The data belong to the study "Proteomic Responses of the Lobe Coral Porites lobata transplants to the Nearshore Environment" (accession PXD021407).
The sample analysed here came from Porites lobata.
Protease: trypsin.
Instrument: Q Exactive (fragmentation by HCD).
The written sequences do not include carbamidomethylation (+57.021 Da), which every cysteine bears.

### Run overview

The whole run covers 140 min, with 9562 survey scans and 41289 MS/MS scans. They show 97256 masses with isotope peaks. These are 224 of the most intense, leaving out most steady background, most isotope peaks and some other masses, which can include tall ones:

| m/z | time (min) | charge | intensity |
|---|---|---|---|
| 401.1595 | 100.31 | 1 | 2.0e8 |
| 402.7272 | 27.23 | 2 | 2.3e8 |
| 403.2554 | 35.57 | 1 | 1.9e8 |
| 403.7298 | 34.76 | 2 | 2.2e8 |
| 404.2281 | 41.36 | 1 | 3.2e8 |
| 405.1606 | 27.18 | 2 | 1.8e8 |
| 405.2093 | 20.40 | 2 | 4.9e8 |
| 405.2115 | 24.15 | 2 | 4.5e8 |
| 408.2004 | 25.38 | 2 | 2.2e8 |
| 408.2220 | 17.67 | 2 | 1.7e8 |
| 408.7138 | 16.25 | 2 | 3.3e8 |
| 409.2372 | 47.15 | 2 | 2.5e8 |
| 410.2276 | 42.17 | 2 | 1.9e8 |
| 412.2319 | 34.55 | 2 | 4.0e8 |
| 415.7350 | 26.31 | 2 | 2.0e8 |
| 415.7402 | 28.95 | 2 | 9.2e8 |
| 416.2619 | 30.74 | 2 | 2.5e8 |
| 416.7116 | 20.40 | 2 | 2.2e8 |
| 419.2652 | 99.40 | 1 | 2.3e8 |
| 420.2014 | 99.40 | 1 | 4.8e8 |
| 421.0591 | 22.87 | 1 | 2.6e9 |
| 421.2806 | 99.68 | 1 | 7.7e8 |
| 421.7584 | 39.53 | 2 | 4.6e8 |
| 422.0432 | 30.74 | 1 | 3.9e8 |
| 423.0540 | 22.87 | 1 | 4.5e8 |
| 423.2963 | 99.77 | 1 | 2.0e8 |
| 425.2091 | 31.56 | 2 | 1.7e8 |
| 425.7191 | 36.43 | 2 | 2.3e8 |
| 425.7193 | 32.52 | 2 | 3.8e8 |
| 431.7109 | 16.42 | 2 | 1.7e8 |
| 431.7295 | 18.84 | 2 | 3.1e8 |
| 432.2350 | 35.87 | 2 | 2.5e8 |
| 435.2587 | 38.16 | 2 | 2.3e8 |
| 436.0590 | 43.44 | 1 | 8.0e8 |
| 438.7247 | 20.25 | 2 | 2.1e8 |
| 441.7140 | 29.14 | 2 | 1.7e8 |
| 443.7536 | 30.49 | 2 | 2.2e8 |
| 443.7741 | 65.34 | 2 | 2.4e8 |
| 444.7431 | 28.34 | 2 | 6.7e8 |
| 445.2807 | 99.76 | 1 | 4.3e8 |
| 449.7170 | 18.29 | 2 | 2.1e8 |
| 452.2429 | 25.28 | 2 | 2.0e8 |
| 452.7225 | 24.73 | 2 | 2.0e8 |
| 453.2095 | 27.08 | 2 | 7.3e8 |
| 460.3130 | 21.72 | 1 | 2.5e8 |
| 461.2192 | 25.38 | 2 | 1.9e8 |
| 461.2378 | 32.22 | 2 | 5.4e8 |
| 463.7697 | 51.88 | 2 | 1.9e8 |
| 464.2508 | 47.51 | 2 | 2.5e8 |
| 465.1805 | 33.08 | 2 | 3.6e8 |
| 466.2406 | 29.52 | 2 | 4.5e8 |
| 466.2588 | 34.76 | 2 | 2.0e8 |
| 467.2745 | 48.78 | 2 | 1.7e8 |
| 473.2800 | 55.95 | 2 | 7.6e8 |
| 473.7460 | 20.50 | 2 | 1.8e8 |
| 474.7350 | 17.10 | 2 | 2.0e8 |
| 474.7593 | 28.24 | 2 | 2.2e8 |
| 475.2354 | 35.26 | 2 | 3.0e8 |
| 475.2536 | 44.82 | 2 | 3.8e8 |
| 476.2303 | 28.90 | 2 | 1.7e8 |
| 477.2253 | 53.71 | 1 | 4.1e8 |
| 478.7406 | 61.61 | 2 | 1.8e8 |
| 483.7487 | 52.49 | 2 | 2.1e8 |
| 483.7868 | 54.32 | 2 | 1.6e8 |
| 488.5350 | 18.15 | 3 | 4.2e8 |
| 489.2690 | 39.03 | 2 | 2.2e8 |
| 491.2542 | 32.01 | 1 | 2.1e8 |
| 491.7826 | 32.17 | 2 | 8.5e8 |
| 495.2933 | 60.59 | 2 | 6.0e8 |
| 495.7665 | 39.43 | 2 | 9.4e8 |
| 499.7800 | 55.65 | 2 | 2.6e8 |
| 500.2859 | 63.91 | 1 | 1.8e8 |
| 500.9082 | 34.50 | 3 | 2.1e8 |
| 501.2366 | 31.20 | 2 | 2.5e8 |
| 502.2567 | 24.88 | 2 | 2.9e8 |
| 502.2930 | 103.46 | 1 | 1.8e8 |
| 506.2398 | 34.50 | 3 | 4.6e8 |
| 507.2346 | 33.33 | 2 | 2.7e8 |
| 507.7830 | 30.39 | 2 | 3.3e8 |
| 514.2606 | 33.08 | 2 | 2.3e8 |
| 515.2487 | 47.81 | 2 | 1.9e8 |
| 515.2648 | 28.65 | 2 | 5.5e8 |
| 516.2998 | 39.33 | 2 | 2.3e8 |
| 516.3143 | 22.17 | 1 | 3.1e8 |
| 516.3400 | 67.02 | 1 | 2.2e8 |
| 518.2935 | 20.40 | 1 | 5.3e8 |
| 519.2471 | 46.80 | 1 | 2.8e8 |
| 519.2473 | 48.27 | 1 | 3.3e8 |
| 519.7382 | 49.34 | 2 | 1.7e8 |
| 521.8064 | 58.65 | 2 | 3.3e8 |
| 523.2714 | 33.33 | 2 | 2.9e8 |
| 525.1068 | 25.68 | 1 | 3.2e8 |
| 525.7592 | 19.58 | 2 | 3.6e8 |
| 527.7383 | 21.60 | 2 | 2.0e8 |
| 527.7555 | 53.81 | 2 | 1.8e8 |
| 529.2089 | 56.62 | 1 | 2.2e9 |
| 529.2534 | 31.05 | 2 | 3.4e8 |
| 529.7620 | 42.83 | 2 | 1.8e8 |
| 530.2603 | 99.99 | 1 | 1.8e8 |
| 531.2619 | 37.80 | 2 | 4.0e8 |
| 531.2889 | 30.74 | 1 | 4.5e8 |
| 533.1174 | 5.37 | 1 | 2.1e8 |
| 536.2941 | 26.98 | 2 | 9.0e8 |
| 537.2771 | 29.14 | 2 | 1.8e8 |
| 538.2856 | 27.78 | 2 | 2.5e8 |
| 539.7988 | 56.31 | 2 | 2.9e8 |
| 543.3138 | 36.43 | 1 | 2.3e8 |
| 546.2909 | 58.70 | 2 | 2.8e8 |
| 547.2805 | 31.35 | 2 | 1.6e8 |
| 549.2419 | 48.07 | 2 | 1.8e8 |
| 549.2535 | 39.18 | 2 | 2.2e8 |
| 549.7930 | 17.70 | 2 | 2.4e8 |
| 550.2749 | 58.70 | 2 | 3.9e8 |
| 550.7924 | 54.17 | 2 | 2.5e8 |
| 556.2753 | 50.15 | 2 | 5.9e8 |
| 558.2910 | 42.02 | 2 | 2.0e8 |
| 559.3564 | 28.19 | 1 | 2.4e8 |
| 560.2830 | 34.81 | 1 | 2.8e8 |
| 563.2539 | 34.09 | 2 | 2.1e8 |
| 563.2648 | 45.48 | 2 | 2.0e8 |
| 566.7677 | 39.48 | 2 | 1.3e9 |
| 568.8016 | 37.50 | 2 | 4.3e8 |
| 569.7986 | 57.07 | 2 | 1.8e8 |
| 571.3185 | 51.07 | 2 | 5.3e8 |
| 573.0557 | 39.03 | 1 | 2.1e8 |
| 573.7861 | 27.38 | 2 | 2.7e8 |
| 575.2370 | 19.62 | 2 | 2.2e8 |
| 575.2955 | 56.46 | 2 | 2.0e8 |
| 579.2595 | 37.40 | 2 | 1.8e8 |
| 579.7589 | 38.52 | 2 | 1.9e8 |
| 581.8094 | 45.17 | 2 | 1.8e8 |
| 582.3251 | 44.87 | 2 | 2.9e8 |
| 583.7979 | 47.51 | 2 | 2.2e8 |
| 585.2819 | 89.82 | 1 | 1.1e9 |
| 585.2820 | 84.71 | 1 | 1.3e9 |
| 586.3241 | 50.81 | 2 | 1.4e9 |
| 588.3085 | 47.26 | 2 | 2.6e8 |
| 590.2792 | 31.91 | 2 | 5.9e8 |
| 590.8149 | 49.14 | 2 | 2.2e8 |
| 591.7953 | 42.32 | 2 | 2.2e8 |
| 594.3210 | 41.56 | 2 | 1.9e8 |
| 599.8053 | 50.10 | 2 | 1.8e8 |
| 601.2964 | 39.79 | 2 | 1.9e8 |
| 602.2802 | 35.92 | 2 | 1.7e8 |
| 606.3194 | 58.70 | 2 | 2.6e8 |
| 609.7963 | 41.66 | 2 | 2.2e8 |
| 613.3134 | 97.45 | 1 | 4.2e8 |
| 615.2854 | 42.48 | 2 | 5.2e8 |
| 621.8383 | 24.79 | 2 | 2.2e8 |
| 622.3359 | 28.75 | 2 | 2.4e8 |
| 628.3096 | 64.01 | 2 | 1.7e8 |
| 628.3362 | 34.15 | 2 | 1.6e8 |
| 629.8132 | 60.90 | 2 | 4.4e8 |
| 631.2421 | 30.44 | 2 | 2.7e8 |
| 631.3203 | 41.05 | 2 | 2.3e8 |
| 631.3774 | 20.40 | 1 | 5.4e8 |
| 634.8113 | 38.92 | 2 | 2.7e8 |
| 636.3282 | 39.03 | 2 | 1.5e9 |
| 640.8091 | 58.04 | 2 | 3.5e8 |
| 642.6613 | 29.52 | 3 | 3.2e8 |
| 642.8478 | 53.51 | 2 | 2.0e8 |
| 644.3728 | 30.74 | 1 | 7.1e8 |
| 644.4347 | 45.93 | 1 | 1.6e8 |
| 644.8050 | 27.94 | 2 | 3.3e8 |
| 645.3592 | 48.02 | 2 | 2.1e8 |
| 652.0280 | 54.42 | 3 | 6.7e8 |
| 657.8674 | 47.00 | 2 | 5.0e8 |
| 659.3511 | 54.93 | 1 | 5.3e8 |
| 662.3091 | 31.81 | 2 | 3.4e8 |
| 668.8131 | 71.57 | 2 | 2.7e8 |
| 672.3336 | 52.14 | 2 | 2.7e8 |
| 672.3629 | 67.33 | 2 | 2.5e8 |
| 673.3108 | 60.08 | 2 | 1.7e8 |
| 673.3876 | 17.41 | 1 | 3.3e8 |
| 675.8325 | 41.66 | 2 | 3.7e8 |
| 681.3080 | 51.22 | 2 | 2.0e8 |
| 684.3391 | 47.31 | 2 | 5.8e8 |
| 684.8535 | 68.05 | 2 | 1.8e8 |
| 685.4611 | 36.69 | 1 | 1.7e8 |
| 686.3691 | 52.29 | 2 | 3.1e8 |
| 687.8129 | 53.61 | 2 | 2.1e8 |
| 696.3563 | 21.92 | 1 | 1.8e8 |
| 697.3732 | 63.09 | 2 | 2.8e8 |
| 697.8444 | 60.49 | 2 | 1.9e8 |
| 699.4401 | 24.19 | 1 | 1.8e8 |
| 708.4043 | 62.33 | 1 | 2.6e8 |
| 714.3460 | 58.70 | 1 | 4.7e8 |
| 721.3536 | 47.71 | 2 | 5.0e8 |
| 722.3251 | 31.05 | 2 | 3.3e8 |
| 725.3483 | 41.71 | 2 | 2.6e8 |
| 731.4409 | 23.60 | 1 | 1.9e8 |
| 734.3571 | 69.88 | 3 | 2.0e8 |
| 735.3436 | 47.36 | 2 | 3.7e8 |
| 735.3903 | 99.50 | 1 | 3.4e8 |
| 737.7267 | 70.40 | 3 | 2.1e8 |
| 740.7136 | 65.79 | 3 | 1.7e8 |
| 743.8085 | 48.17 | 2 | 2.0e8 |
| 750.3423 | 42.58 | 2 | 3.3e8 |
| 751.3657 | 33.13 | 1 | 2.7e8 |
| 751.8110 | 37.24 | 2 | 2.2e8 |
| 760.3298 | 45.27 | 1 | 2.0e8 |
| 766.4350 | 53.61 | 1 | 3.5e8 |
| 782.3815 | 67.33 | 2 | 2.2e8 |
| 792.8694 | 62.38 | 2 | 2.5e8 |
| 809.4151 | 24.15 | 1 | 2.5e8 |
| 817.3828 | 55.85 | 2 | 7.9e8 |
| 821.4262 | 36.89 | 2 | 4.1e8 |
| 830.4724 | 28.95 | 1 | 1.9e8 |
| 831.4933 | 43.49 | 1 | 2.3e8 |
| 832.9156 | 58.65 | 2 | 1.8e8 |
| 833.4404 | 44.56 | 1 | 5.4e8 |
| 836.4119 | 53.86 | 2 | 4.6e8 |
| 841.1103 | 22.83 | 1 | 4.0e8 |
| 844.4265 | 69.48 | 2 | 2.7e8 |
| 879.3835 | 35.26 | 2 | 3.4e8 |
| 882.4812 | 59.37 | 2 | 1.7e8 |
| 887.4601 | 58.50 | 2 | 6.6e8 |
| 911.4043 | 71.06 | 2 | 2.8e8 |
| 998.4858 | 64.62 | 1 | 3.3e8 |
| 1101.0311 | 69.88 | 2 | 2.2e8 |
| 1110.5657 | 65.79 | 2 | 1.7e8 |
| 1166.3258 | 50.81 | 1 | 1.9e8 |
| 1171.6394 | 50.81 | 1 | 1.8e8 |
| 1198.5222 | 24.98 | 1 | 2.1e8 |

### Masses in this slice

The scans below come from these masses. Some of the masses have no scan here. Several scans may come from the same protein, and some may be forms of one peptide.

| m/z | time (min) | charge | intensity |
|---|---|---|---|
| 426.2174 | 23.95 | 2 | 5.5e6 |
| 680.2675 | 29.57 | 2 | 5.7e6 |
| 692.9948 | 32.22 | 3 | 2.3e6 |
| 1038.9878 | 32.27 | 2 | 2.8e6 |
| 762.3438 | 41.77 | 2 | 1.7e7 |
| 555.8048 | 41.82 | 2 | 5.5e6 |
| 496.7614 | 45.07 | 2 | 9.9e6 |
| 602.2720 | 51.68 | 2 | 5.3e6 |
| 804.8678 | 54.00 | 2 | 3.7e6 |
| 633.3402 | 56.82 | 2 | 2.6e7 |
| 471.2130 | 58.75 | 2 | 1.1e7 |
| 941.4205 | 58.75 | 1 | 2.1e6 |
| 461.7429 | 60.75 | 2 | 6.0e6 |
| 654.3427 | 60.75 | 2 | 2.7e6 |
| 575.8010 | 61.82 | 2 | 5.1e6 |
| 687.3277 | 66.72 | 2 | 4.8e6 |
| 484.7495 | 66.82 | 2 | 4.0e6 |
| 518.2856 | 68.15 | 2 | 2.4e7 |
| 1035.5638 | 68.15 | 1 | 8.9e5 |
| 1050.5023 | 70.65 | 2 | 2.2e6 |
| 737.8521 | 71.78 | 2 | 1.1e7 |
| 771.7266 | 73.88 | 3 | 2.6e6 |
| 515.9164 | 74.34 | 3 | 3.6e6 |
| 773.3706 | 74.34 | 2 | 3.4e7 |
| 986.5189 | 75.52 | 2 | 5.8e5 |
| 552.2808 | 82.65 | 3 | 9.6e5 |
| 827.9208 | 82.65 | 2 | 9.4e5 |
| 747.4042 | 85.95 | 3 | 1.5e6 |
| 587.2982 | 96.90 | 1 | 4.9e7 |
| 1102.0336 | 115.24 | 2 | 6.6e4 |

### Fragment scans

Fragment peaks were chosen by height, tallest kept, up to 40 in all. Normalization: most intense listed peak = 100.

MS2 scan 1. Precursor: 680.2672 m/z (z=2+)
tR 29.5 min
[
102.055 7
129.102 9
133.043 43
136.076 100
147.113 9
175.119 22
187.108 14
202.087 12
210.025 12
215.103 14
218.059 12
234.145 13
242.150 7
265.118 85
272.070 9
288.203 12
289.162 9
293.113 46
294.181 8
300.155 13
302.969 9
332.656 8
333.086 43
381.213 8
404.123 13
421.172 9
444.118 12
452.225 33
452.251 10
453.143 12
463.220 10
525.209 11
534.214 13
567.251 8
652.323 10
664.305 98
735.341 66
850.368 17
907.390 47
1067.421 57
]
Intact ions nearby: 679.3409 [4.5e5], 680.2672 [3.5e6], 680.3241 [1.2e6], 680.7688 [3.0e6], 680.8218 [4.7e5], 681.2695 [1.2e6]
Annotated peaks:
- 175.12: y1
- 289.16: y2
- 452.23: y3
- 567.25: y4
- 664.31: y5
- 332.66: y5²⁺
- 735.34: y6
- 850.37: y7
- 907.39: y8
- 1067.42: y9
- 534.21: y9²⁺
- 293.11: b2
- 453.14: b3
- 525.21: y9-H2O²⁺
- 265.12: a2
- 218.06: CG internal
- 333.09: CGD internal
- 404.12: CGDA internal
- 102.06: imm E
- 133.04: imm C(cam)
- 136.08: imm Y
Leading candidate: YECGDAPDYNR
Confidence in the match: very strong
Lower-ranked matches: none

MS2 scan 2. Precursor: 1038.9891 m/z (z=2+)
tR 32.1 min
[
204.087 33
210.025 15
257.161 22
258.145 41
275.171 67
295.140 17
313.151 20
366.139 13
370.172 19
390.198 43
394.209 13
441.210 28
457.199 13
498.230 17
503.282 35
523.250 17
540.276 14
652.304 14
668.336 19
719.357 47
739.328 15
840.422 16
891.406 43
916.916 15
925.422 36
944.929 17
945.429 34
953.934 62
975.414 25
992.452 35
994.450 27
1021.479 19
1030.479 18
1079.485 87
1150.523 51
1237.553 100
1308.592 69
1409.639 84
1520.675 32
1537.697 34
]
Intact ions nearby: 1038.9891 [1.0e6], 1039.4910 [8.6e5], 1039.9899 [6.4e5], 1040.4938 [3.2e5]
Annotated peaks:
- 275.17: y2
- 390.20: y3
- 503.28: y4
- 719.36: y6
- 891.41: y8
- 992.45: y9
- 1079.49: y10
- 1150.52: y11
- 1237.55: y12
- 1308.59: y13
- 1409.64: y14
- 1537.70: y15
- 925.42: y18²⁺
- 953.93: y19²⁺
- 540.28: b6
- 668.34: b7
- 840.42: b9
- 257.16: y2-H2O
- 258.15: y2-NH3
- 1520.68: y15-NH3
- 916.92: y18-NH3²⁺
- 944.93: y19-H2O²⁺
- 945.43: y19-NH3²⁺
- 394.21: b5-H2O
- 523.25: b6-NH3
- 1030.48: p-NH3²⁺
- 295.14: PSQ-H2O internal
- 313.15: PSQ internal
- 370.17: GPSQ internal
- 441.21: PSQQ internal
Leading candidate: VAGPSQQTASASTGDSELDQK
Confidence in the match: very strong
Lower-ranked matches: none

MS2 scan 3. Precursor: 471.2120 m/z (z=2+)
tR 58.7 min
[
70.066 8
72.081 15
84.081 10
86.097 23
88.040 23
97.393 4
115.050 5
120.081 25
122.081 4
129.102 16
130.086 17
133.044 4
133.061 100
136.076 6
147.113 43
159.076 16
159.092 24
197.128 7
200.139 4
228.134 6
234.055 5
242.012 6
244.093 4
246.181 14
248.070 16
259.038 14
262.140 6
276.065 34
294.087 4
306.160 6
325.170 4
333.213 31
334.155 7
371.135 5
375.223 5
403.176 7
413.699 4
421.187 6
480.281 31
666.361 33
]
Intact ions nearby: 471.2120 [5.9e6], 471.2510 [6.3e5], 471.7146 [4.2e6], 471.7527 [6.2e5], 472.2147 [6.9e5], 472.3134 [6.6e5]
Annotated peaks:
- 147.11: y1
- 246.18: y2
- 333.21: y3
- 480.28: y4
- 666.36: y5
- 413.70: y6²⁺
- 276.07: b2
- 129.10: y1-H2O
- 130.09: y1-NH3
- 325.17: y5-NH3²⁺
- 88.04: a1
- 248.07: a2
- 306.16: WF-CO internal
- 334.16: WF internal
- 403.18: WFS-H2O internal
- 421.19: WFS internal
- 72.08: imm V
- 84.08: imm K-NH3
- 120.08: imm F
- 133.04: imm C(cam)
- 159.09: imm W
Leading candidate: DCWFSVK
Confidence in the match: very strong
Lower-ranked matches: none

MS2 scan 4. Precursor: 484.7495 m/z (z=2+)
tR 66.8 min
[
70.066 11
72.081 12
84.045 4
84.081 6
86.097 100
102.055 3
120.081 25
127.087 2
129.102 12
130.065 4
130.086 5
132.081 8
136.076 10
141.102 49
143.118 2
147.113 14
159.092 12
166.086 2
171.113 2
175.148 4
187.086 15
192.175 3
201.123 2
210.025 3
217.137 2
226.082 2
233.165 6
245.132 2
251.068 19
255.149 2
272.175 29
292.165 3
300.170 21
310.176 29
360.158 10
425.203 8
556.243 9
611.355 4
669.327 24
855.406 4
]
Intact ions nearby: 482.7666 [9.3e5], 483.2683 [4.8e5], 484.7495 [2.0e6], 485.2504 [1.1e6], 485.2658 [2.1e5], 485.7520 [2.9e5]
Annotated peaks:
- 147.11: y1
- 310.18: y2
- 425.20: y3
- 556.24: y4
- 669.33: y5
- 855.41: y6
- 300.17: b2
- 129.10: y1-H2O
- 130.09: y1-NH3
- 292.17: y2-H2O
- 272.18: a2
- 217.14: IM-CO internal
- 245.13: IM internal
- 360.16: IMD internal
- 84.08: imm K-NH3
- 86.10: imm L/I
- 136.08: imm Y
- 159.09: imm W
Leading candidate: LWIMDYK
Confidence in the match: very strong
Lower-ranked matches: none

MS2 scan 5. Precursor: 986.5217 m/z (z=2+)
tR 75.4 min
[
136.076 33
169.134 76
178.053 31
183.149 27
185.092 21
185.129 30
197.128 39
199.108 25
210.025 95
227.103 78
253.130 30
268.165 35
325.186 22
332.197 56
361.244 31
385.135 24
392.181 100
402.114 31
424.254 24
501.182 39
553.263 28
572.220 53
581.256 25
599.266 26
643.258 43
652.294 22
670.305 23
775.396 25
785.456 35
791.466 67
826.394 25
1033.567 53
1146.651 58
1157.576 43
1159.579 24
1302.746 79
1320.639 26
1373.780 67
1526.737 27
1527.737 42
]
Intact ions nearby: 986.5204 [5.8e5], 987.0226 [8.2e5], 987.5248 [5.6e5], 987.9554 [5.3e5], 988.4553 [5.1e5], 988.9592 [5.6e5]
Annotated peaks:
- 361.24: y3
- 791.47: y7
- 1033.57: y9
- 1146.65: y10
- 1302.75: y12
- 1373.78: y13
- 785.46: y15²⁺
- 599.27: b6
- 670.31: b7
- 826.39: b9
- 385.14: b4-H2O
- 581.26: b6-H2O
- 652.29: b7-H2O
- 268.17: PVA internal
- 325.19: PVAG internal
- 424.25: PVAGV internal
Leading candidate: ETGDPVAGVINQPFSVLTK
Confidence in the match: strong
Lower-ranked matches: none

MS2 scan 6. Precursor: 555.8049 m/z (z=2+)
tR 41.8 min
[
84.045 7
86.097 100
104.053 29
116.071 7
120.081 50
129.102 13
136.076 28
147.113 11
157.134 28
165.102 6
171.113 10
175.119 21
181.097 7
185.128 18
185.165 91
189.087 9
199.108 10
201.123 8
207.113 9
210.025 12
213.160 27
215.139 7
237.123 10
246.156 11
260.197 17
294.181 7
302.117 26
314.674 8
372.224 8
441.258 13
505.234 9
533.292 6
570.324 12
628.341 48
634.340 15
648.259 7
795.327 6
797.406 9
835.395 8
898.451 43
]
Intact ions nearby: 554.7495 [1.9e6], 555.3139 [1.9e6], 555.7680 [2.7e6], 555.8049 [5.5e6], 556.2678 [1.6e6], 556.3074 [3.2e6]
Annotated peaks:
- 147.11: y1
- 260.20: y2
- 533.29: y5
- 634.34: y6
- 797.41: y7
- 898.45: y8
- 213.16: b2
- 129.10: y1-H2O
- 185.17: a2
- 215.14: IT internal
- 86.10: imm L/I
- 136.08: imm Y
Leading candidate: VITYTTGDLK
Confidence in the match: very strong
Lower-ranked matches: none

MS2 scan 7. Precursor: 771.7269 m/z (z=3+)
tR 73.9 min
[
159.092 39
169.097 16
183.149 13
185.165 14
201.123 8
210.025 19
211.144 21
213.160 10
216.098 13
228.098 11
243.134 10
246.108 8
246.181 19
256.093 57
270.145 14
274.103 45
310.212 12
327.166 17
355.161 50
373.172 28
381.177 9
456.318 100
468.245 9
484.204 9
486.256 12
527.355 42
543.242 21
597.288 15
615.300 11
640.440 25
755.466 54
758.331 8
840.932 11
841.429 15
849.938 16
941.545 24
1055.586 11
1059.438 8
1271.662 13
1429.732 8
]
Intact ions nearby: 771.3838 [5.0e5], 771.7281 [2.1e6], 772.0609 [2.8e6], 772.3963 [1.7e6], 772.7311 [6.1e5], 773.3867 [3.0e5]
Annotated peaks:
- 246.18: y2
- 456.32: y4
- 527.36: y5
- 640.44: y6
- 755.47: y7
- 941.55: y8
- 1055.59: y9
- 1271.66: y11
- 1429.73: y13
- 849.94: y16²⁺
- 274.10: b3
- 373.17: b4
- 486.26: b5
- 615.30: b6
- 840.93: y16-H2O²⁺
- 841.43: y16-NH3²⁺
- 256.09: b3-H2O
- 355.16: b4-H2O
- 468.25: b5-H2O
- 597.29: b6-H2O
- 246.11: a3
- 169.10: PA internal
- 183.15: PL-CO internal
- 185.17: VI-CO internal
- 201.12: TV internal
- 211.14: PL internal
- 213.16: VI internal
- 216.10: TN internal
- 243.13: IE internal
- 270.15: PAT internal
- 310.21: PLV internal
- 543.24: PATSAD internal
- 159.09: imm W
Leading candidate: DGTVIEPATSADTNWDIAPLVK
Confidence in the match: moderate
Lower-ranked matches: none

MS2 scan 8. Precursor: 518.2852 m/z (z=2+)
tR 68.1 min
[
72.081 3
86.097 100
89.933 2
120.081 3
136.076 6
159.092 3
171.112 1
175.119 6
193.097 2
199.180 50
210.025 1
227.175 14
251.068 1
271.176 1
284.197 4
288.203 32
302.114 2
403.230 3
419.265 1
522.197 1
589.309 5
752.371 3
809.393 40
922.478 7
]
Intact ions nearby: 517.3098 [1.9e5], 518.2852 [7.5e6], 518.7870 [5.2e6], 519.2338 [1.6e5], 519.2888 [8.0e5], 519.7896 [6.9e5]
Annotated peaks:
- 175.12: y1
- 288.20: y2
- 403.23: y3
- 589.31: y4
- 752.37: y5
- 809.39: y6
- 922.48: y7
- 227.18: b2
- 284.20: b3
- 271.18: y2-NH3
- 199.18: a2
- 171.11: LG internal
- 302.11: WD internal
- 522.20: GYWD internal
- 86.10: imm L/I
- 136.08: imm Y
- 159.09: imm W
Leading candidate: ILGYWDIR
Confidence in the match: very strong
Lower-ranked matches: none

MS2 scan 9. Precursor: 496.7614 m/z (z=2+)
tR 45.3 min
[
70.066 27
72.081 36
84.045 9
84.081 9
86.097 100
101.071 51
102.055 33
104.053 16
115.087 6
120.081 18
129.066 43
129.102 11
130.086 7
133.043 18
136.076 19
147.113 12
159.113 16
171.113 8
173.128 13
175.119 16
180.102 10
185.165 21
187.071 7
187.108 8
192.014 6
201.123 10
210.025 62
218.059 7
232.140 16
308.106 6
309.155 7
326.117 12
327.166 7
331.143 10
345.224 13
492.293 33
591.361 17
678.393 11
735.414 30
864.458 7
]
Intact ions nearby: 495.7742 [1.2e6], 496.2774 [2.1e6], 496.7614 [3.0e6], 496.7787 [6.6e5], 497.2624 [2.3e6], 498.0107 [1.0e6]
Annotated peaks:
- 175.12: y1
- 232.14: y2
- 345.22: y3
- 492.29: y4
- 591.36: y5
- 678.39: y6
- 735.41: y7
- 864.46: y8
- 129.07: b2
- 101.07: a2
- 159.11: SV-CO internal
- 171.11: LG internal
- 187.07: EG internal
- 187.11: SV internal
- 72.08: imm V
- 84.05: imm E-H2O
- 86.10: imm L/I
- 102.06: imm E
- 120.08: imm F
Leading candidate: GAEGSVFLGR
Confidence in the match: very strong
Lower-ranked matches: none

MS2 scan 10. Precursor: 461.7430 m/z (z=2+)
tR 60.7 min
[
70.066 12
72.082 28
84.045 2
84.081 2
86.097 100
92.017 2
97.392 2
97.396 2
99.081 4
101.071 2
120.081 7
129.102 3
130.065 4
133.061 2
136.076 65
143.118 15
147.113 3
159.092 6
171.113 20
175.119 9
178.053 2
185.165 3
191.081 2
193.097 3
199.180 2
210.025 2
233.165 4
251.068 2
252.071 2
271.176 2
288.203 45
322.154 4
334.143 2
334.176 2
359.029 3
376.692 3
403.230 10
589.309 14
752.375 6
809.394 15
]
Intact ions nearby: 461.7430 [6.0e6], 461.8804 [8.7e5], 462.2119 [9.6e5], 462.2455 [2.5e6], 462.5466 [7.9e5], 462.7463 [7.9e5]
Against scan 8, the neutral mass is about 113.08 Da lighter. Recurring here: scan 8's y1, y2, y3, y4, y5 and y6. Moved by the same mass: that scan's b3 to 171.11 (b2 here).
Annotated peaks:
- 175.12: y1
- 288.20: y2
- 403.23: y3
- 589.31: y4
- 752.38: y5
- 376.69: y5²⁺
- 809.39: y6
- 171.11: b2
- 334.18: b3
- 271.18: y2-NH3
- 143.12: a2
- 86.10: imm L/I
- 136.08: imm Y
- 159.09: imm W
Leading candidate: LGYWDIR
Confidence in the match: very strong
Lower-ranked matches: none

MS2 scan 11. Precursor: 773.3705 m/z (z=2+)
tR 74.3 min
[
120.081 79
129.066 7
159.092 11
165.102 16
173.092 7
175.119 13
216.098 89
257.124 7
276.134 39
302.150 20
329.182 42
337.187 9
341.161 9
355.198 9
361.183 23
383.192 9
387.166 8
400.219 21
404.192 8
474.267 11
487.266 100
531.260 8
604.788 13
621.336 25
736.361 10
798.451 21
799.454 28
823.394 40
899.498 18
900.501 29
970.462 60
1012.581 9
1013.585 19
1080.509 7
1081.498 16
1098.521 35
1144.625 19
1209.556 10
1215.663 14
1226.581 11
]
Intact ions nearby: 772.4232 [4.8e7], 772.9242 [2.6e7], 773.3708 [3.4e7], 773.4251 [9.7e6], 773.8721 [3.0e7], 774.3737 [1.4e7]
Annotated peaks:
- 175.12: y1
- 361.18: y3
- 474.27: y4
- 621.34: y5
- 736.36: y6
- 823.39: y7
- 970.46: y8
- 1098.52: y9
- 1226.58: y10
- 173.09: b2
- 1080.51: y9-H2O
- 1081.50: y9-NH3
- 1209.56: y10-NH3
- 604.79: y10-H2O²⁺
- 302.15: b3-H2O
- 257.12: QQ internal
- 276.13: FQ internal
- 404.19: FQQ internal
- 120.08: imm F
Leading candidate: ATFQQFSDFLGER
Confidence in the match: very strong
Lower-ranked matches: none
Probable second peptide in the scan: TNLAMITPTIPGWK, charge 2, m/z 771.92; its peaks: b2 216.10, b3 329.18, b4 400.22, y4 487.27, b5 531.26, y7 798.45, y8 899.50, y9 1012.58

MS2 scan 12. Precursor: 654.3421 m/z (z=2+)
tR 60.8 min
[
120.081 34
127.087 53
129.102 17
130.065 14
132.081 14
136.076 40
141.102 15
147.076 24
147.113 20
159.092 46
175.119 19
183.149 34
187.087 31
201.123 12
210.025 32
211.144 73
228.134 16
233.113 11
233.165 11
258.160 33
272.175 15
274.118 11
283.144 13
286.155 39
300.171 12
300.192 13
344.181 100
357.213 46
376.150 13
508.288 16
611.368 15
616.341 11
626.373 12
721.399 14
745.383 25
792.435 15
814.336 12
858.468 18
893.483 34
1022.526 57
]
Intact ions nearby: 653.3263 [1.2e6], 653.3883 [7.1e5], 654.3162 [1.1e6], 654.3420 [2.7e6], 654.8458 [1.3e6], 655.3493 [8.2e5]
Annotated peaks:
- 175.12: y1
- 508.29: y4
- 721.40: y6
- 792.44: y7
- 893.48: y8
- 1022.53: y9
- 286.16: b2
- 258.16: a2
- 120.08: imm F
- 159.09: imm W
Leading candidate: VWETANVFVSR
Confidence in the match: very strong
Lower-ranked matches: none

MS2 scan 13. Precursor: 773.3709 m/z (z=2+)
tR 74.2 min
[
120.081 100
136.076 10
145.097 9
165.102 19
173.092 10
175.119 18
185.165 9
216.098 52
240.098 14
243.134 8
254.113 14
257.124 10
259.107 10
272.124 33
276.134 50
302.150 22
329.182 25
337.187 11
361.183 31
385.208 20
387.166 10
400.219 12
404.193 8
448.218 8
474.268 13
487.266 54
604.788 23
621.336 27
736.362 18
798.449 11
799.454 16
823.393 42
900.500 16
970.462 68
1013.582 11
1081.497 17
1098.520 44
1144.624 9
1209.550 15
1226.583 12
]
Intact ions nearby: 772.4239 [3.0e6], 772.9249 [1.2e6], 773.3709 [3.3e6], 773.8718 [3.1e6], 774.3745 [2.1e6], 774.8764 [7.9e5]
The same precursor as scan 11 and at about the same time. The peaks in common include that scan's y3, y4, y5, y6, y7, y8, y9 and y10.
Annotated peaks:
- 175.12: y1
- 361.18: y3
- 474.27: y4
- 621.34: y5
- 736.36: y6
- 823.39: y7
- 970.46: y8
- 1098.52: y9
- 1226.58: y10
- 173.09: b2
- 448.22: b4
- 1081.50: y9-NH3
- 1209.55: y10-NH3
- 604.79: y10-H2O²⁺
- 302.15: b3-H2O
- 145.10: a2
- 257.12: QQ internal
- 276.13: FQ internal
- 404.19: FQQ internal
- 120.08: imm F
Leading candidate: ATFQQFSDFLGER
Confidence in the match: very strong
Lower-ranked matches: none
Probable second peptide in the scan: TNLAMITPTIPGWK, charge 2, m/z 771.92; its peaks: b2 216.10, b3 329.18, b4 400.22, y4 487.27, y7 798.45

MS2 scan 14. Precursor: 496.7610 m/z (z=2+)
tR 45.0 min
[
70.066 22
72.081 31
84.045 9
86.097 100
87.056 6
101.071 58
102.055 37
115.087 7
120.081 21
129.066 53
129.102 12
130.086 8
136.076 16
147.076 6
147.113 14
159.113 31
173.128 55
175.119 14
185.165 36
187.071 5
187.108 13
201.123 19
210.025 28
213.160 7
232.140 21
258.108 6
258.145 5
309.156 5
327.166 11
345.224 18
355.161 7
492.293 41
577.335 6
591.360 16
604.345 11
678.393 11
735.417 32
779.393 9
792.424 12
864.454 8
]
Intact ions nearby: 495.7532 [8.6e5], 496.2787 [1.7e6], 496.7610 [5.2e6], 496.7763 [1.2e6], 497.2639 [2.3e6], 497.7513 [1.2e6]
The same precursor as scan 9 and at about the same time. The peaks in common include that scan's y1, y2, y3, y4, y5, y6, y7 and y8.
Annotated peaks:
- 175.12: y1
- 232.14: y2
- 345.22: y3
- 492.29: y4
- 591.36: y5
- 678.39: y6
- 735.42: y7
- 864.45: y8
- 129.07: b2
- 258.11: b3
- 101.07: a2
- 159.11: SV-CO internal
- 187.07: EG internal
- 187.11: SV internal
- 72.08: imm V
- 84.05: imm E-H2O
- 86.10: imm L/I
- 102.06: imm E
- 120.08: imm F
Leading candidate: GAEGSVFLGR
Confidence in the match: very strong
Lower-ranked matches: none

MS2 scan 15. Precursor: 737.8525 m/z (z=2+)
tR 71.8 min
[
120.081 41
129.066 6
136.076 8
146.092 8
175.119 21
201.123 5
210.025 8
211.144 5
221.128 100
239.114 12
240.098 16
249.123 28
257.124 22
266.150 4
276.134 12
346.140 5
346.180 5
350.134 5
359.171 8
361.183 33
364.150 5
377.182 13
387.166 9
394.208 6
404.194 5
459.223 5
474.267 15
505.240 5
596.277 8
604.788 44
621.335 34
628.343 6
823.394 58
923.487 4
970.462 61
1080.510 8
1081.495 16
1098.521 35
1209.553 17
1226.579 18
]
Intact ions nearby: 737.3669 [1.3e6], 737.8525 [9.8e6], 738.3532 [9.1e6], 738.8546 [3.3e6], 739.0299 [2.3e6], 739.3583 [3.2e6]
Compared with scan 11, the neutral mass is about 71.04 Da lighter. The peaks in common include that scan's y1, y3, y4, y5, y7, y8, y9 and y10.
Annotated peaks:
- 175.12: y1
- 361.18: y3
- 474.27: y4
- 621.34: y5
- 823.39: y7
- 970.46: y8
- 1098.52: y9
- 1226.58: y10
- 249.12: b2
- 377.18: b3
- 505.24: b4
- 1080.51: y9-H2O
- 1081.50: y9-NH3
- 1209.55: y10-NH3
- 604.79: y10-H2O²⁺
- 359.17: b3-H2O
- 221.13: a2
- 257.12: QQ internal
- 276.13: FQ internal
- 350.13: FSD internal
- 404.19: FQQ internal
- 120.08: imm F
Leading candidate: TFQQFSDFLGER
Confidence in the match: very strong
Lower-ranked matches: none

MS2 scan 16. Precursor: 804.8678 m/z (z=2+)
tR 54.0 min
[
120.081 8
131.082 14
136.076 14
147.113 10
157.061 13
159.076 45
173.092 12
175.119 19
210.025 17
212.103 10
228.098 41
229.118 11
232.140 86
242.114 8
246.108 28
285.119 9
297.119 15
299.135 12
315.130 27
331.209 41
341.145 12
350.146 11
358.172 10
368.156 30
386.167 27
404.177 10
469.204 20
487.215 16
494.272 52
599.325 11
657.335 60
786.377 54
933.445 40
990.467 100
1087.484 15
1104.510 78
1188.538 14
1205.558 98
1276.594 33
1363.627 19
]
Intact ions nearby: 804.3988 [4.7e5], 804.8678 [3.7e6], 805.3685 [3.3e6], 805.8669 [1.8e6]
Annotated peaks:
- 175.12: y1
- 232.14: y2
- 331.21: y3
- 494.27: y4
- 657.34: y5
- 786.38: y6
- 933.45: y7
- 990.47: y8
- 1104.51: y9
- 1205.56: y10
- 1276.59: y11
- 1363.63: y12
- 159.08: b2
- 246.11: b3
- 404.18: b5
- 1087.48: y9-NH3
- 1188.54: y10-NH3
- 228.10: b3-H2O
- 315.13: b4-H2O
- 386.17: b5-H2O
- 487.22: b6-H2O
- 131.08: a2
- 173.09: AT internal
- 120.08: imm F
- 136.08: imm Y
Leading candidate: TGSSATNGFEYYVGR
Confidence in the match: very strong
Lower-ranked matches: none

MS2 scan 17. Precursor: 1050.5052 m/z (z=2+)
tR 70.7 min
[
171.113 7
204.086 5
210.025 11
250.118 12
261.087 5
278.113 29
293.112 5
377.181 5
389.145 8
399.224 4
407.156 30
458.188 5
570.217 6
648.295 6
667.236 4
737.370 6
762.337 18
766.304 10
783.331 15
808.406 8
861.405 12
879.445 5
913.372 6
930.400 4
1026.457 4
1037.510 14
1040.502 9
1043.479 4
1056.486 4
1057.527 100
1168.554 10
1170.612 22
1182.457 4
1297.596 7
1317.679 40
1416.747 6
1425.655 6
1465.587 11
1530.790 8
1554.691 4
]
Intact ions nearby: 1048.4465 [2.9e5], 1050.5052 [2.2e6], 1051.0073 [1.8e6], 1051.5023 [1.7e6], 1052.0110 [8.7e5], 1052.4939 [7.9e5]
Annotated peaks:
- 648.30: y6
- 762.34: y7
- 861.41: y8
- 1057.53: y10
- 1170.61: y11
- 1317.68: y12
- 1416.75: y13
- 1530.79: y14
- 278.11: b2
- 407.16: b3
- 570.22: b4
- 783.33: b6
- 930.40: b7
- 1043.48: b8
- 1040.50: y10-NH3
- 261.09: b2-NH3
- 389.15: b3-H2O
- 667.24: b5-NH3
- 766.30: b6-NH3
- 913.37: b7-NH3
- 1026.46: b8-NH3
- 250.12: a2
- 293.11: YE internal
- 377.18: YNV internal
Leading candidate: NYEYNVFLPVVNN(+0.98)NNASK
Confidence in the match: very weak
Lower-ranked matches: NYEYNVFLPVVNNN(+0.98)NASK [very weak]; NYEYNVFLPVVNNNN(+0.98)ASK [very weak]
Too few site-determining ions to place the modification firmly.

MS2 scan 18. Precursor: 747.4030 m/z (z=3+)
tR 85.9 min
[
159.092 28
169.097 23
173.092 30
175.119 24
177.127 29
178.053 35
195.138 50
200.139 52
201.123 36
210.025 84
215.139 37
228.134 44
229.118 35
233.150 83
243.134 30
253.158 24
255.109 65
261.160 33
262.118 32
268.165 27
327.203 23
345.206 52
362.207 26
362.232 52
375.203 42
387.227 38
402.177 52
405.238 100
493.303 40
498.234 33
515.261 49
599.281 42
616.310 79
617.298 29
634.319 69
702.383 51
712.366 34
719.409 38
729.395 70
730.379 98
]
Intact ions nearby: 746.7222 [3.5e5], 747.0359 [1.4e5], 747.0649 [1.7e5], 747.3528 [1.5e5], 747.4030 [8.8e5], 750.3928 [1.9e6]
Annotated peaks: no ion series assigned
Leading candidate: unassigned

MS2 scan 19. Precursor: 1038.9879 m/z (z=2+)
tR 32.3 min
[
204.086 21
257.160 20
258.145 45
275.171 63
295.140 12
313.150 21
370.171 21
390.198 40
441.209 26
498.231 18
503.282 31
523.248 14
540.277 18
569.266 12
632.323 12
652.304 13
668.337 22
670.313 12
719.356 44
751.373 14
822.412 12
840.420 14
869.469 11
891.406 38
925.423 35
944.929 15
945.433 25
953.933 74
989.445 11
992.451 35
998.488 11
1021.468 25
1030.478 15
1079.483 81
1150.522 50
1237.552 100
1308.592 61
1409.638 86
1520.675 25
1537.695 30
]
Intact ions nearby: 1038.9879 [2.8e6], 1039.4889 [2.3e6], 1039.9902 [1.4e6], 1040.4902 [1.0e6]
The same precursor as scan 2 and at about the same time. Recurring here: scan 2's y10, y11, y12, y13, y14, y15, y18²⁺ and y19²⁺.
Annotated peaks:
- 275.17: y2
- 390.20: y3
- 503.28: y4
- 632.32: y5
- 719.36: y6
- 891.41: y8
- 992.45: y9
- 1079.48: y10
- 1150.52: y11
- 1237.55: y12
- 1308.59: y13
- 1409.64: y14
- 1537.70: y15
- 925.42: y18²⁺
- 953.93: y19²⁺
- 989.45: y20²⁺
- 540.28: b6
- 668.34: b7
- 840.42: b9
- 998.49: b11
- 257.16: y2-H2O
- 258.15: y2-NH3
- 1520.68: y15-NH3
- 944.93: y19-H2O²⁺
- 523.25: b6-NH3
- 751.37: b8-H2O
- 822.41: b9-H2O
- 1030.48: p-NH3²⁺
- 295.14: PSQ-H2O internal
- 313.15: PSQ internal
- 370.17: GPSQ internal
- 441.21: PSQQ internal
- 945.43: y19-H2O²⁺ isotope
Leading candidate: VAGPSQQTASASTGDSELDQK
Confidence in the match: very strong
Lower-ranked matches: none

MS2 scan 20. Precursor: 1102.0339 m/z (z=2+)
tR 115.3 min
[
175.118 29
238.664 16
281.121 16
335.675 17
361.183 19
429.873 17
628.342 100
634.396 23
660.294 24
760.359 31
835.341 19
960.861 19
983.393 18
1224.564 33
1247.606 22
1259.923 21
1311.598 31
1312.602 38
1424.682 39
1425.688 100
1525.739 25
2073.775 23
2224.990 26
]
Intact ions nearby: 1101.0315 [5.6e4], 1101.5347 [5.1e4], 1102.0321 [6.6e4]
Annotated peaks: no ion series assigned
Leading candidate: unidentified

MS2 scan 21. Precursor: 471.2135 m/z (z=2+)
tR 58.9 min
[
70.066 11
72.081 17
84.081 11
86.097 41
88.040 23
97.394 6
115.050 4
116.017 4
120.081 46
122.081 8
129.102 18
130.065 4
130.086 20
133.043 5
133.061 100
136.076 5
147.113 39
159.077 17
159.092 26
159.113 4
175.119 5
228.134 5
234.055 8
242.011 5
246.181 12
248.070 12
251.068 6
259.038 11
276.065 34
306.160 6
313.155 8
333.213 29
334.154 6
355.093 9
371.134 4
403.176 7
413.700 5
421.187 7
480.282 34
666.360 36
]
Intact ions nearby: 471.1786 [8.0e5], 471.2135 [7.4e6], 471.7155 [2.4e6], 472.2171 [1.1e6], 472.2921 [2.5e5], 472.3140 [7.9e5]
The same precursor as scan 3 and at about the same time. Shared peaks include scan 3's b2, y1, y2, y3, y4, y5 and y6²⁺.
Annotated peaks:
- 147.11: y1
- 246.18: y2
- 333.21: y3
- 480.28: y4
- 666.36: y5
- 413.70: y6²⁺
- 276.07: b2
- 129.10: y1-H2O
- 130.09: y1-NH3
- 88.04: a1
- 248.07: a2
- 306.16: WF-CO internal
- 334.15: WF internal
- 403.18: WFS-H2O internal
- 421.19: WFS internal
- 72.08: imm V
- 84.08: imm K-NH3
- 120.08: imm F
- 133.04: imm C(cam)
- 159.09: imm W
Leading candidate: DCWFSVK
Confidence in the match: very strong
Lower-ranked matches: none

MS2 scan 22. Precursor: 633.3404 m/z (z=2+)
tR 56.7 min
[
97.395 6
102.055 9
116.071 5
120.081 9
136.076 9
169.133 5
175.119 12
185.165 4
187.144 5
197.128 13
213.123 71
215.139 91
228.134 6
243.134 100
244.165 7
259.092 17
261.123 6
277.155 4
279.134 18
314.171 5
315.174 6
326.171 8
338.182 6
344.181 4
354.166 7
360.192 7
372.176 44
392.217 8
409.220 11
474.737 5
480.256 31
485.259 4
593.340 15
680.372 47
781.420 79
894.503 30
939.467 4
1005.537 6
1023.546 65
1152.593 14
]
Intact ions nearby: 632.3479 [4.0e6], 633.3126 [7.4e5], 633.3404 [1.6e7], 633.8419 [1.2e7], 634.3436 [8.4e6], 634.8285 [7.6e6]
Annotated peaks:
- 175.12: y1
- 338.18: y2
- 409.22: y3
- 480.26: y4
- 593.34: y5
- 680.37: y6
- 781.42: y7
- 894.50: y8
- 1023.55: y9
- 1152.59: y10
- 243.13: b2
- 372.18: b3
- 485.26: b4
- 1005.54: y9-H2O
- 354.17: b3-H2O
- 215.14: a2
- 344.18: a3
- 259.09: EE internal
- 102.06: imm E
- 136.08: imm Y
Leading candidate: IEELTSIAAYR
Confidence in the match: very strong
Lower-ranked matches: none

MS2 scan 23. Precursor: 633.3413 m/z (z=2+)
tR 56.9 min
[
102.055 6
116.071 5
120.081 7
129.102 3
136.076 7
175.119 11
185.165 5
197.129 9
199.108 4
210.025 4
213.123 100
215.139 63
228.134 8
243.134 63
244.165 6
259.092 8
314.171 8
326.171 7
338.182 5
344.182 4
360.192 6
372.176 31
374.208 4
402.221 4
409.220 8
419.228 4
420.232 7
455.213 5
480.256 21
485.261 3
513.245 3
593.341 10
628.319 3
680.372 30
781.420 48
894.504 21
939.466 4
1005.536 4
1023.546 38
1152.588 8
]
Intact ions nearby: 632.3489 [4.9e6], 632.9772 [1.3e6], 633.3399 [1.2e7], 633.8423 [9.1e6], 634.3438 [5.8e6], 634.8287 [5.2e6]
The same precursor as scan 22 and at about the same time. The peaks in common include scan 22's y3, y4, y5, y6, y7, y8, y9 and y10.
Annotated peaks:
- 175.12: y1
- 338.18: y2
- 409.22: y3
- 480.26: y4
- 593.34: y5
- 680.37: y6
- 781.42: y7
- 894.50: y8
- 1023.55: y9
- 1152.59: y10
- 243.13: b2
- 372.18: b3
- 485.26: b4
- 1005.54: y9-H2O
- 215.14: a2
- 344.18: a3
- 259.09: EE internal
- 419.23: IAAY internal
- 102.06: imm E
- 136.08: imm Y
Leading candidate: IEELTSIAAYR
Confidence in the match: very strong
Lower-ranked matches: none

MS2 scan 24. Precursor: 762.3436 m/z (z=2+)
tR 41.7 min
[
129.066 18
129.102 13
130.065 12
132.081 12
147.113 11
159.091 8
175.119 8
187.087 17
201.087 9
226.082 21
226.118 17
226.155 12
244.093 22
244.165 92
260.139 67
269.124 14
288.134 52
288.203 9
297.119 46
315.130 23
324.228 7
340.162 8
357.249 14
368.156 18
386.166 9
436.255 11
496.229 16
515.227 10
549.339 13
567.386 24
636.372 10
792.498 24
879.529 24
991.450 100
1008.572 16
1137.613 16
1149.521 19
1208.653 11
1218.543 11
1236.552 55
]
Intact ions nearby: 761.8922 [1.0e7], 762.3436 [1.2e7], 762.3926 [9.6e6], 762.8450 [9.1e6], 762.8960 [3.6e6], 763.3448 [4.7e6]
Annotated peaks:
- 175.12: y1
- 288.20: y2
- 991.45: y8
- 496.23: y8²⁺
- 1149.52: y10
- 1236.55: y11
- 288.13: b2
- 1218.54: y11-H2O
- 515.23: b5-H2O
- 260.14: a2
- 159.09: imm W
Leading candidate: TWSGTPSTCEEIR
Confidence in the match: strong
Lower-ranked matches: none

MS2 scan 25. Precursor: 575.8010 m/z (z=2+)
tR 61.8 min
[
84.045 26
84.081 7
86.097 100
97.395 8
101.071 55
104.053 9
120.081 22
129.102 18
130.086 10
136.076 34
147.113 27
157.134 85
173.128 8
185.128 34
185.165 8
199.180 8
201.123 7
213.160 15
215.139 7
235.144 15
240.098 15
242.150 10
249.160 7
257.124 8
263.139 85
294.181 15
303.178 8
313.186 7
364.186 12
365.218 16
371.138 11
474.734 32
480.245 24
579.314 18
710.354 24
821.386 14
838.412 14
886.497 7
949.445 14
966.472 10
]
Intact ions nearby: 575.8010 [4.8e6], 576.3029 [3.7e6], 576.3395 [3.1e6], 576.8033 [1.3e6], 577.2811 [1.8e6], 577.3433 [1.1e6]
Annotated peaks:
- 147.11: y1
- 294.18: y2
- 365.22: y3
- 480.25: y4
- 579.31: y5
- 710.35: y6
- 838.41: y7
- 966.47: y8
- 185.13: b2
- 313.19: b3
- 129.10: y1-H2O
- 130.09: y1-NH3
- 821.39: y7-NH3
- 949.45: y8-NH3
- 474.73: y8-H2O²⁺
- 157.13: a2
- 242.15: LQ internal
- 257.12: QQ internal
- 84.05: imm Q-NH3
- 84.08: imm K-NH3
- 86.10: imm L/I
- 101.07: imm Q
- 104.05: imm M
- 120.08: imm F
Leading candidate: ALQQMVDAFK
Confidence in the match: very strong
Lower-ranked matches: none

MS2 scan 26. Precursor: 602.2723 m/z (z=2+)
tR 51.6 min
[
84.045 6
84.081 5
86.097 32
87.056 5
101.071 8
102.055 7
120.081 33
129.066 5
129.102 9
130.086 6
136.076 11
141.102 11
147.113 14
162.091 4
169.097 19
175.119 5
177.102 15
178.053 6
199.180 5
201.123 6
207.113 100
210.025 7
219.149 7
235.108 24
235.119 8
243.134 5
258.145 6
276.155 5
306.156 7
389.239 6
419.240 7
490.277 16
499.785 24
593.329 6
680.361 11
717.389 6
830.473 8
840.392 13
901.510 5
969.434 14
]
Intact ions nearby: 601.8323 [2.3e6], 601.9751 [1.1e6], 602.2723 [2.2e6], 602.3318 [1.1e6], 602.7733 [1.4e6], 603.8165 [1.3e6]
Annotated peaks:
- 147.11: y1
- 276.16: y2
- 389.24: y3
- 593.33: y5
- 680.36: y6
- 840.39: y7
- 969.43: y8
- 235.11: b2
- 129.10: y1-H2O
- 130.09: y1-NH3
- 258.15: y2-H2O
- 207.11: a2
- 243.13: LE internal
- 84.05: imm E-H2O
- 84.08: imm K-NH3
- 86.10: imm L/I
- 102.06: imm E
- 120.08: imm F
Leading candidate: SFECSGFLEK
Confidence in the match: very strong
Lower-ranked matches: none

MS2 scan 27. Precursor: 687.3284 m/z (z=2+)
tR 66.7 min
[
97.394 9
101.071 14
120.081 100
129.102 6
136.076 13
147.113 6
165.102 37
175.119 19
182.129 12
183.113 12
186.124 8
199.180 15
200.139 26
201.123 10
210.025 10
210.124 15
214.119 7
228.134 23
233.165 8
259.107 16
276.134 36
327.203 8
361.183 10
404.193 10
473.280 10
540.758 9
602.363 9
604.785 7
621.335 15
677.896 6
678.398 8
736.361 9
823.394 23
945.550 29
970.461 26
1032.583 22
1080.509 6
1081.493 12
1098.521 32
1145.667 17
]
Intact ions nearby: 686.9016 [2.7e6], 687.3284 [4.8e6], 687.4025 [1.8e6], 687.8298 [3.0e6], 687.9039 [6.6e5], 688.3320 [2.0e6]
Relative to scan 15, this peptide measures about 101.05 Da lighter. The peaks in common include that scan's y1, y3, y5, y7, y8 and y9. Shifted by that mass: that scan's b3 to 276.13 (b2 here), b4 to 404.19 (b3 here).
Annotated peaks:
- 175.12: y1
- 361.18: y3
- 621.34: y5
- 736.36: y6
- 823.39: y7
- 970.46: y8
- 1098.52: y9
- 276.13: b2
- 404.19: b3
- 1080.51: y9-H2O
- 1081.49: y9-NH3
- 540.76: y9-H2O²⁺
- 604.79: y10-H2O²⁺
- 259.11: b2-NH3
- 101.07: imm Q
- 120.08: imm F
Leading candidate: FQQFSDFLGER
Confidence in the match: very strong
Lower-ranked matches: none

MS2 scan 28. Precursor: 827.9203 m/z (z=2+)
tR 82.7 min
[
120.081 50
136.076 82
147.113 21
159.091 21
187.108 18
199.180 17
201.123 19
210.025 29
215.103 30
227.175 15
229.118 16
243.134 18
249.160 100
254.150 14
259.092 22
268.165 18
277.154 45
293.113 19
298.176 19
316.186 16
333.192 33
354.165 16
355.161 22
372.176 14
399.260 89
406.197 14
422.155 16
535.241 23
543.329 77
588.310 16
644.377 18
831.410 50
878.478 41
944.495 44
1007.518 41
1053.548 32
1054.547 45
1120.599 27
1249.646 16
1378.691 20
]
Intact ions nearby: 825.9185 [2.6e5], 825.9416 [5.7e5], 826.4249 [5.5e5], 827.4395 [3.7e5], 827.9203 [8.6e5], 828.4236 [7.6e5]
Annotated peaks:
- 147.11: y1
- 333.19: y2
- 543.33: y4
- 644.38: y5
- 878.48: y7
- 1007.52: y8
- 1120.60: y9
- 1249.65: y10
- 1378.69: y11
- 277.15: b2
- 406.20: b3
- 535.24: b4
- 249.16: a2
- 243.13: EL internal
- 259.09: EE internal
- 293.11: YE internal
- 354.17: EEL-H2O internal
- 372.18: EEL internal
- 422.16: YEE internal
- 120.08: imm F
- 136.08: imm Y
- 159.09: imm W
Leading candidate: LYEELESFTPLWK
Confidence in the match: very strong
Lower-ranked matches: none

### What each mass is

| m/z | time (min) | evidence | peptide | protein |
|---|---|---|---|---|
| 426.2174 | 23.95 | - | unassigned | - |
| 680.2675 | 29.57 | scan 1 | YECGDAPDYNR | glutathione transferase (A0ABN8SA42) |
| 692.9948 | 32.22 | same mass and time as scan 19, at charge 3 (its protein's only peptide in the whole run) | VAGPSQQTASASTGDSELDQK | Uncharacterized protein (A0ABN8RP23) (rests on one peptide) |
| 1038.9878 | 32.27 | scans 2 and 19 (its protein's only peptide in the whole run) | VAGPSQQTASASTGDSELDQK | Uncharacterized protein (A0ABN8RP23) (rests on one peptide) |
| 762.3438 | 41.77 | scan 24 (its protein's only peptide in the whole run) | TWSGTPSTCEEIR | Sushi domain-containing protein (A0ABN8RE91) (rests on one peptide) |
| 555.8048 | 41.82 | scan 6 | VITYTTGDLK | Uncharacterized protein (A0ABN8NWR2) |
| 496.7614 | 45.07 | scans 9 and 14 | GAEGSVFLGR | Uncharacterized protein (A0ABN8P6G8) |
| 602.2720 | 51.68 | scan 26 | SFECSGFLEK | Uncharacterized protein (A0ABN8NWR2) |
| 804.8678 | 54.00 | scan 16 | TGSSATNGFEYYVGR | Uncharacterized protein (A0ABN8P6G8) |
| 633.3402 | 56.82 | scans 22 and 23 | IEELTSIAAYR | glutathione transferase (A0ABN8SA42) |
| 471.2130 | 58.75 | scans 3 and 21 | DCWFSVK | glutathione transferase (A0ABN8SA42) |
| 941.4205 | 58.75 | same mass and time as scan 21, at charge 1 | DCWFSVK | glutathione transferase (A0ABN8SA42) |
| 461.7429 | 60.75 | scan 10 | LGYWDIR | glutathione transferase (A0ABN8SA42) |
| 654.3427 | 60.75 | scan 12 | VWETANVFVSR | Uncharacterized protein (A0ABN8P6G8) |
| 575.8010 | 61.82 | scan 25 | ALQQMVDAFK | Uncharacterized protein (A0ABN8NWR2) |
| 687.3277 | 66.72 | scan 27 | FQQFSDFLGER | glutathione transferase (A0ABN8SA42) |
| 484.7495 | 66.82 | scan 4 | LWIMDYK | Uncharacterized protein (A0ABN8P6G8) |
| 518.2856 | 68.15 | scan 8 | ILGYWDIR | glutathione transferase (A0ABN8SA42) |
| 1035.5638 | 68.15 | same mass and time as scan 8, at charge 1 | ILGYWDIR | glutathione transferase (A0ABN8SA42) |
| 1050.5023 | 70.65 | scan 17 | NYEYNVFLPVVNN(+0.98)NNASK (site uncertain) | palmitoyl-CoA hydrolase (A0ABN8MRQ6) |
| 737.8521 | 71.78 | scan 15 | TFQQFSDFLGER | glutathione transferase (A0ABN8SA42) |
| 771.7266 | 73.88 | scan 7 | DGTVIEPATSADTNWDIAPLVK (uncertain) | - |
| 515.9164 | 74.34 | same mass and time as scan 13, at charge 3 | ATFQQFSDFLGER | glutathione transferase (A0ABN8SA42) |
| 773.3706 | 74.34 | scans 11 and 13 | ATFQQFSDFLGER | glutathione transferase (A0ABN8SA42) |
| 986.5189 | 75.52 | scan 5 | ETGDPVAGVINQPFSVLTK | Inositol polyphosphate 1-phosphatase (A0ABN8PNJ8) |
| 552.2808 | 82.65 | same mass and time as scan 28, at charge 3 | LYEELESFTPLWK | palmitoyl-CoA hydrolase (A0ABN8MRQ6) |
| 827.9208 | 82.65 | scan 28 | LYEELESFTPLWK | palmitoyl-CoA hydrolase (A0ABN8MRQ6) |
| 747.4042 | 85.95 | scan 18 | unassigned | - |
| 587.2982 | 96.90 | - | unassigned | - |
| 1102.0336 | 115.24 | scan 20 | unassigned | - |

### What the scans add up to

- Scans 1, 3, 8, 10, 11, 13, 15, 21, 22, 23 and 27: 8 peptides of glutathione transferase (PLOB_00035254, A0ABN8SA42). These scans cover residues 4-11, 33-50, 133-145 and 188-198 of its 216 residues.
- Scans 4, 9, 12, 14 and 16: 4 peptides of Uncharacterized protein (PLOB_00037978, A0ABN8P6G8). These scans cover residues 25-35, 94-100, 147-161 and 221-230 of its 275 residues.
- Scans 6, 25 and 26: 3 peptides of Uncharacterized protein (PLOB_00031590, A0ABN8NWR2). These scans cover residues 156-165, 193-202 and 266-275 of its 277 residues.
- Scans 17 and 28: 2 peptides of palmitoyl-CoA hydrolase (PLOB_00025180, A0ABN8MRQ6). These scans cover residues 56-68 and 172-189 of its 291 residues.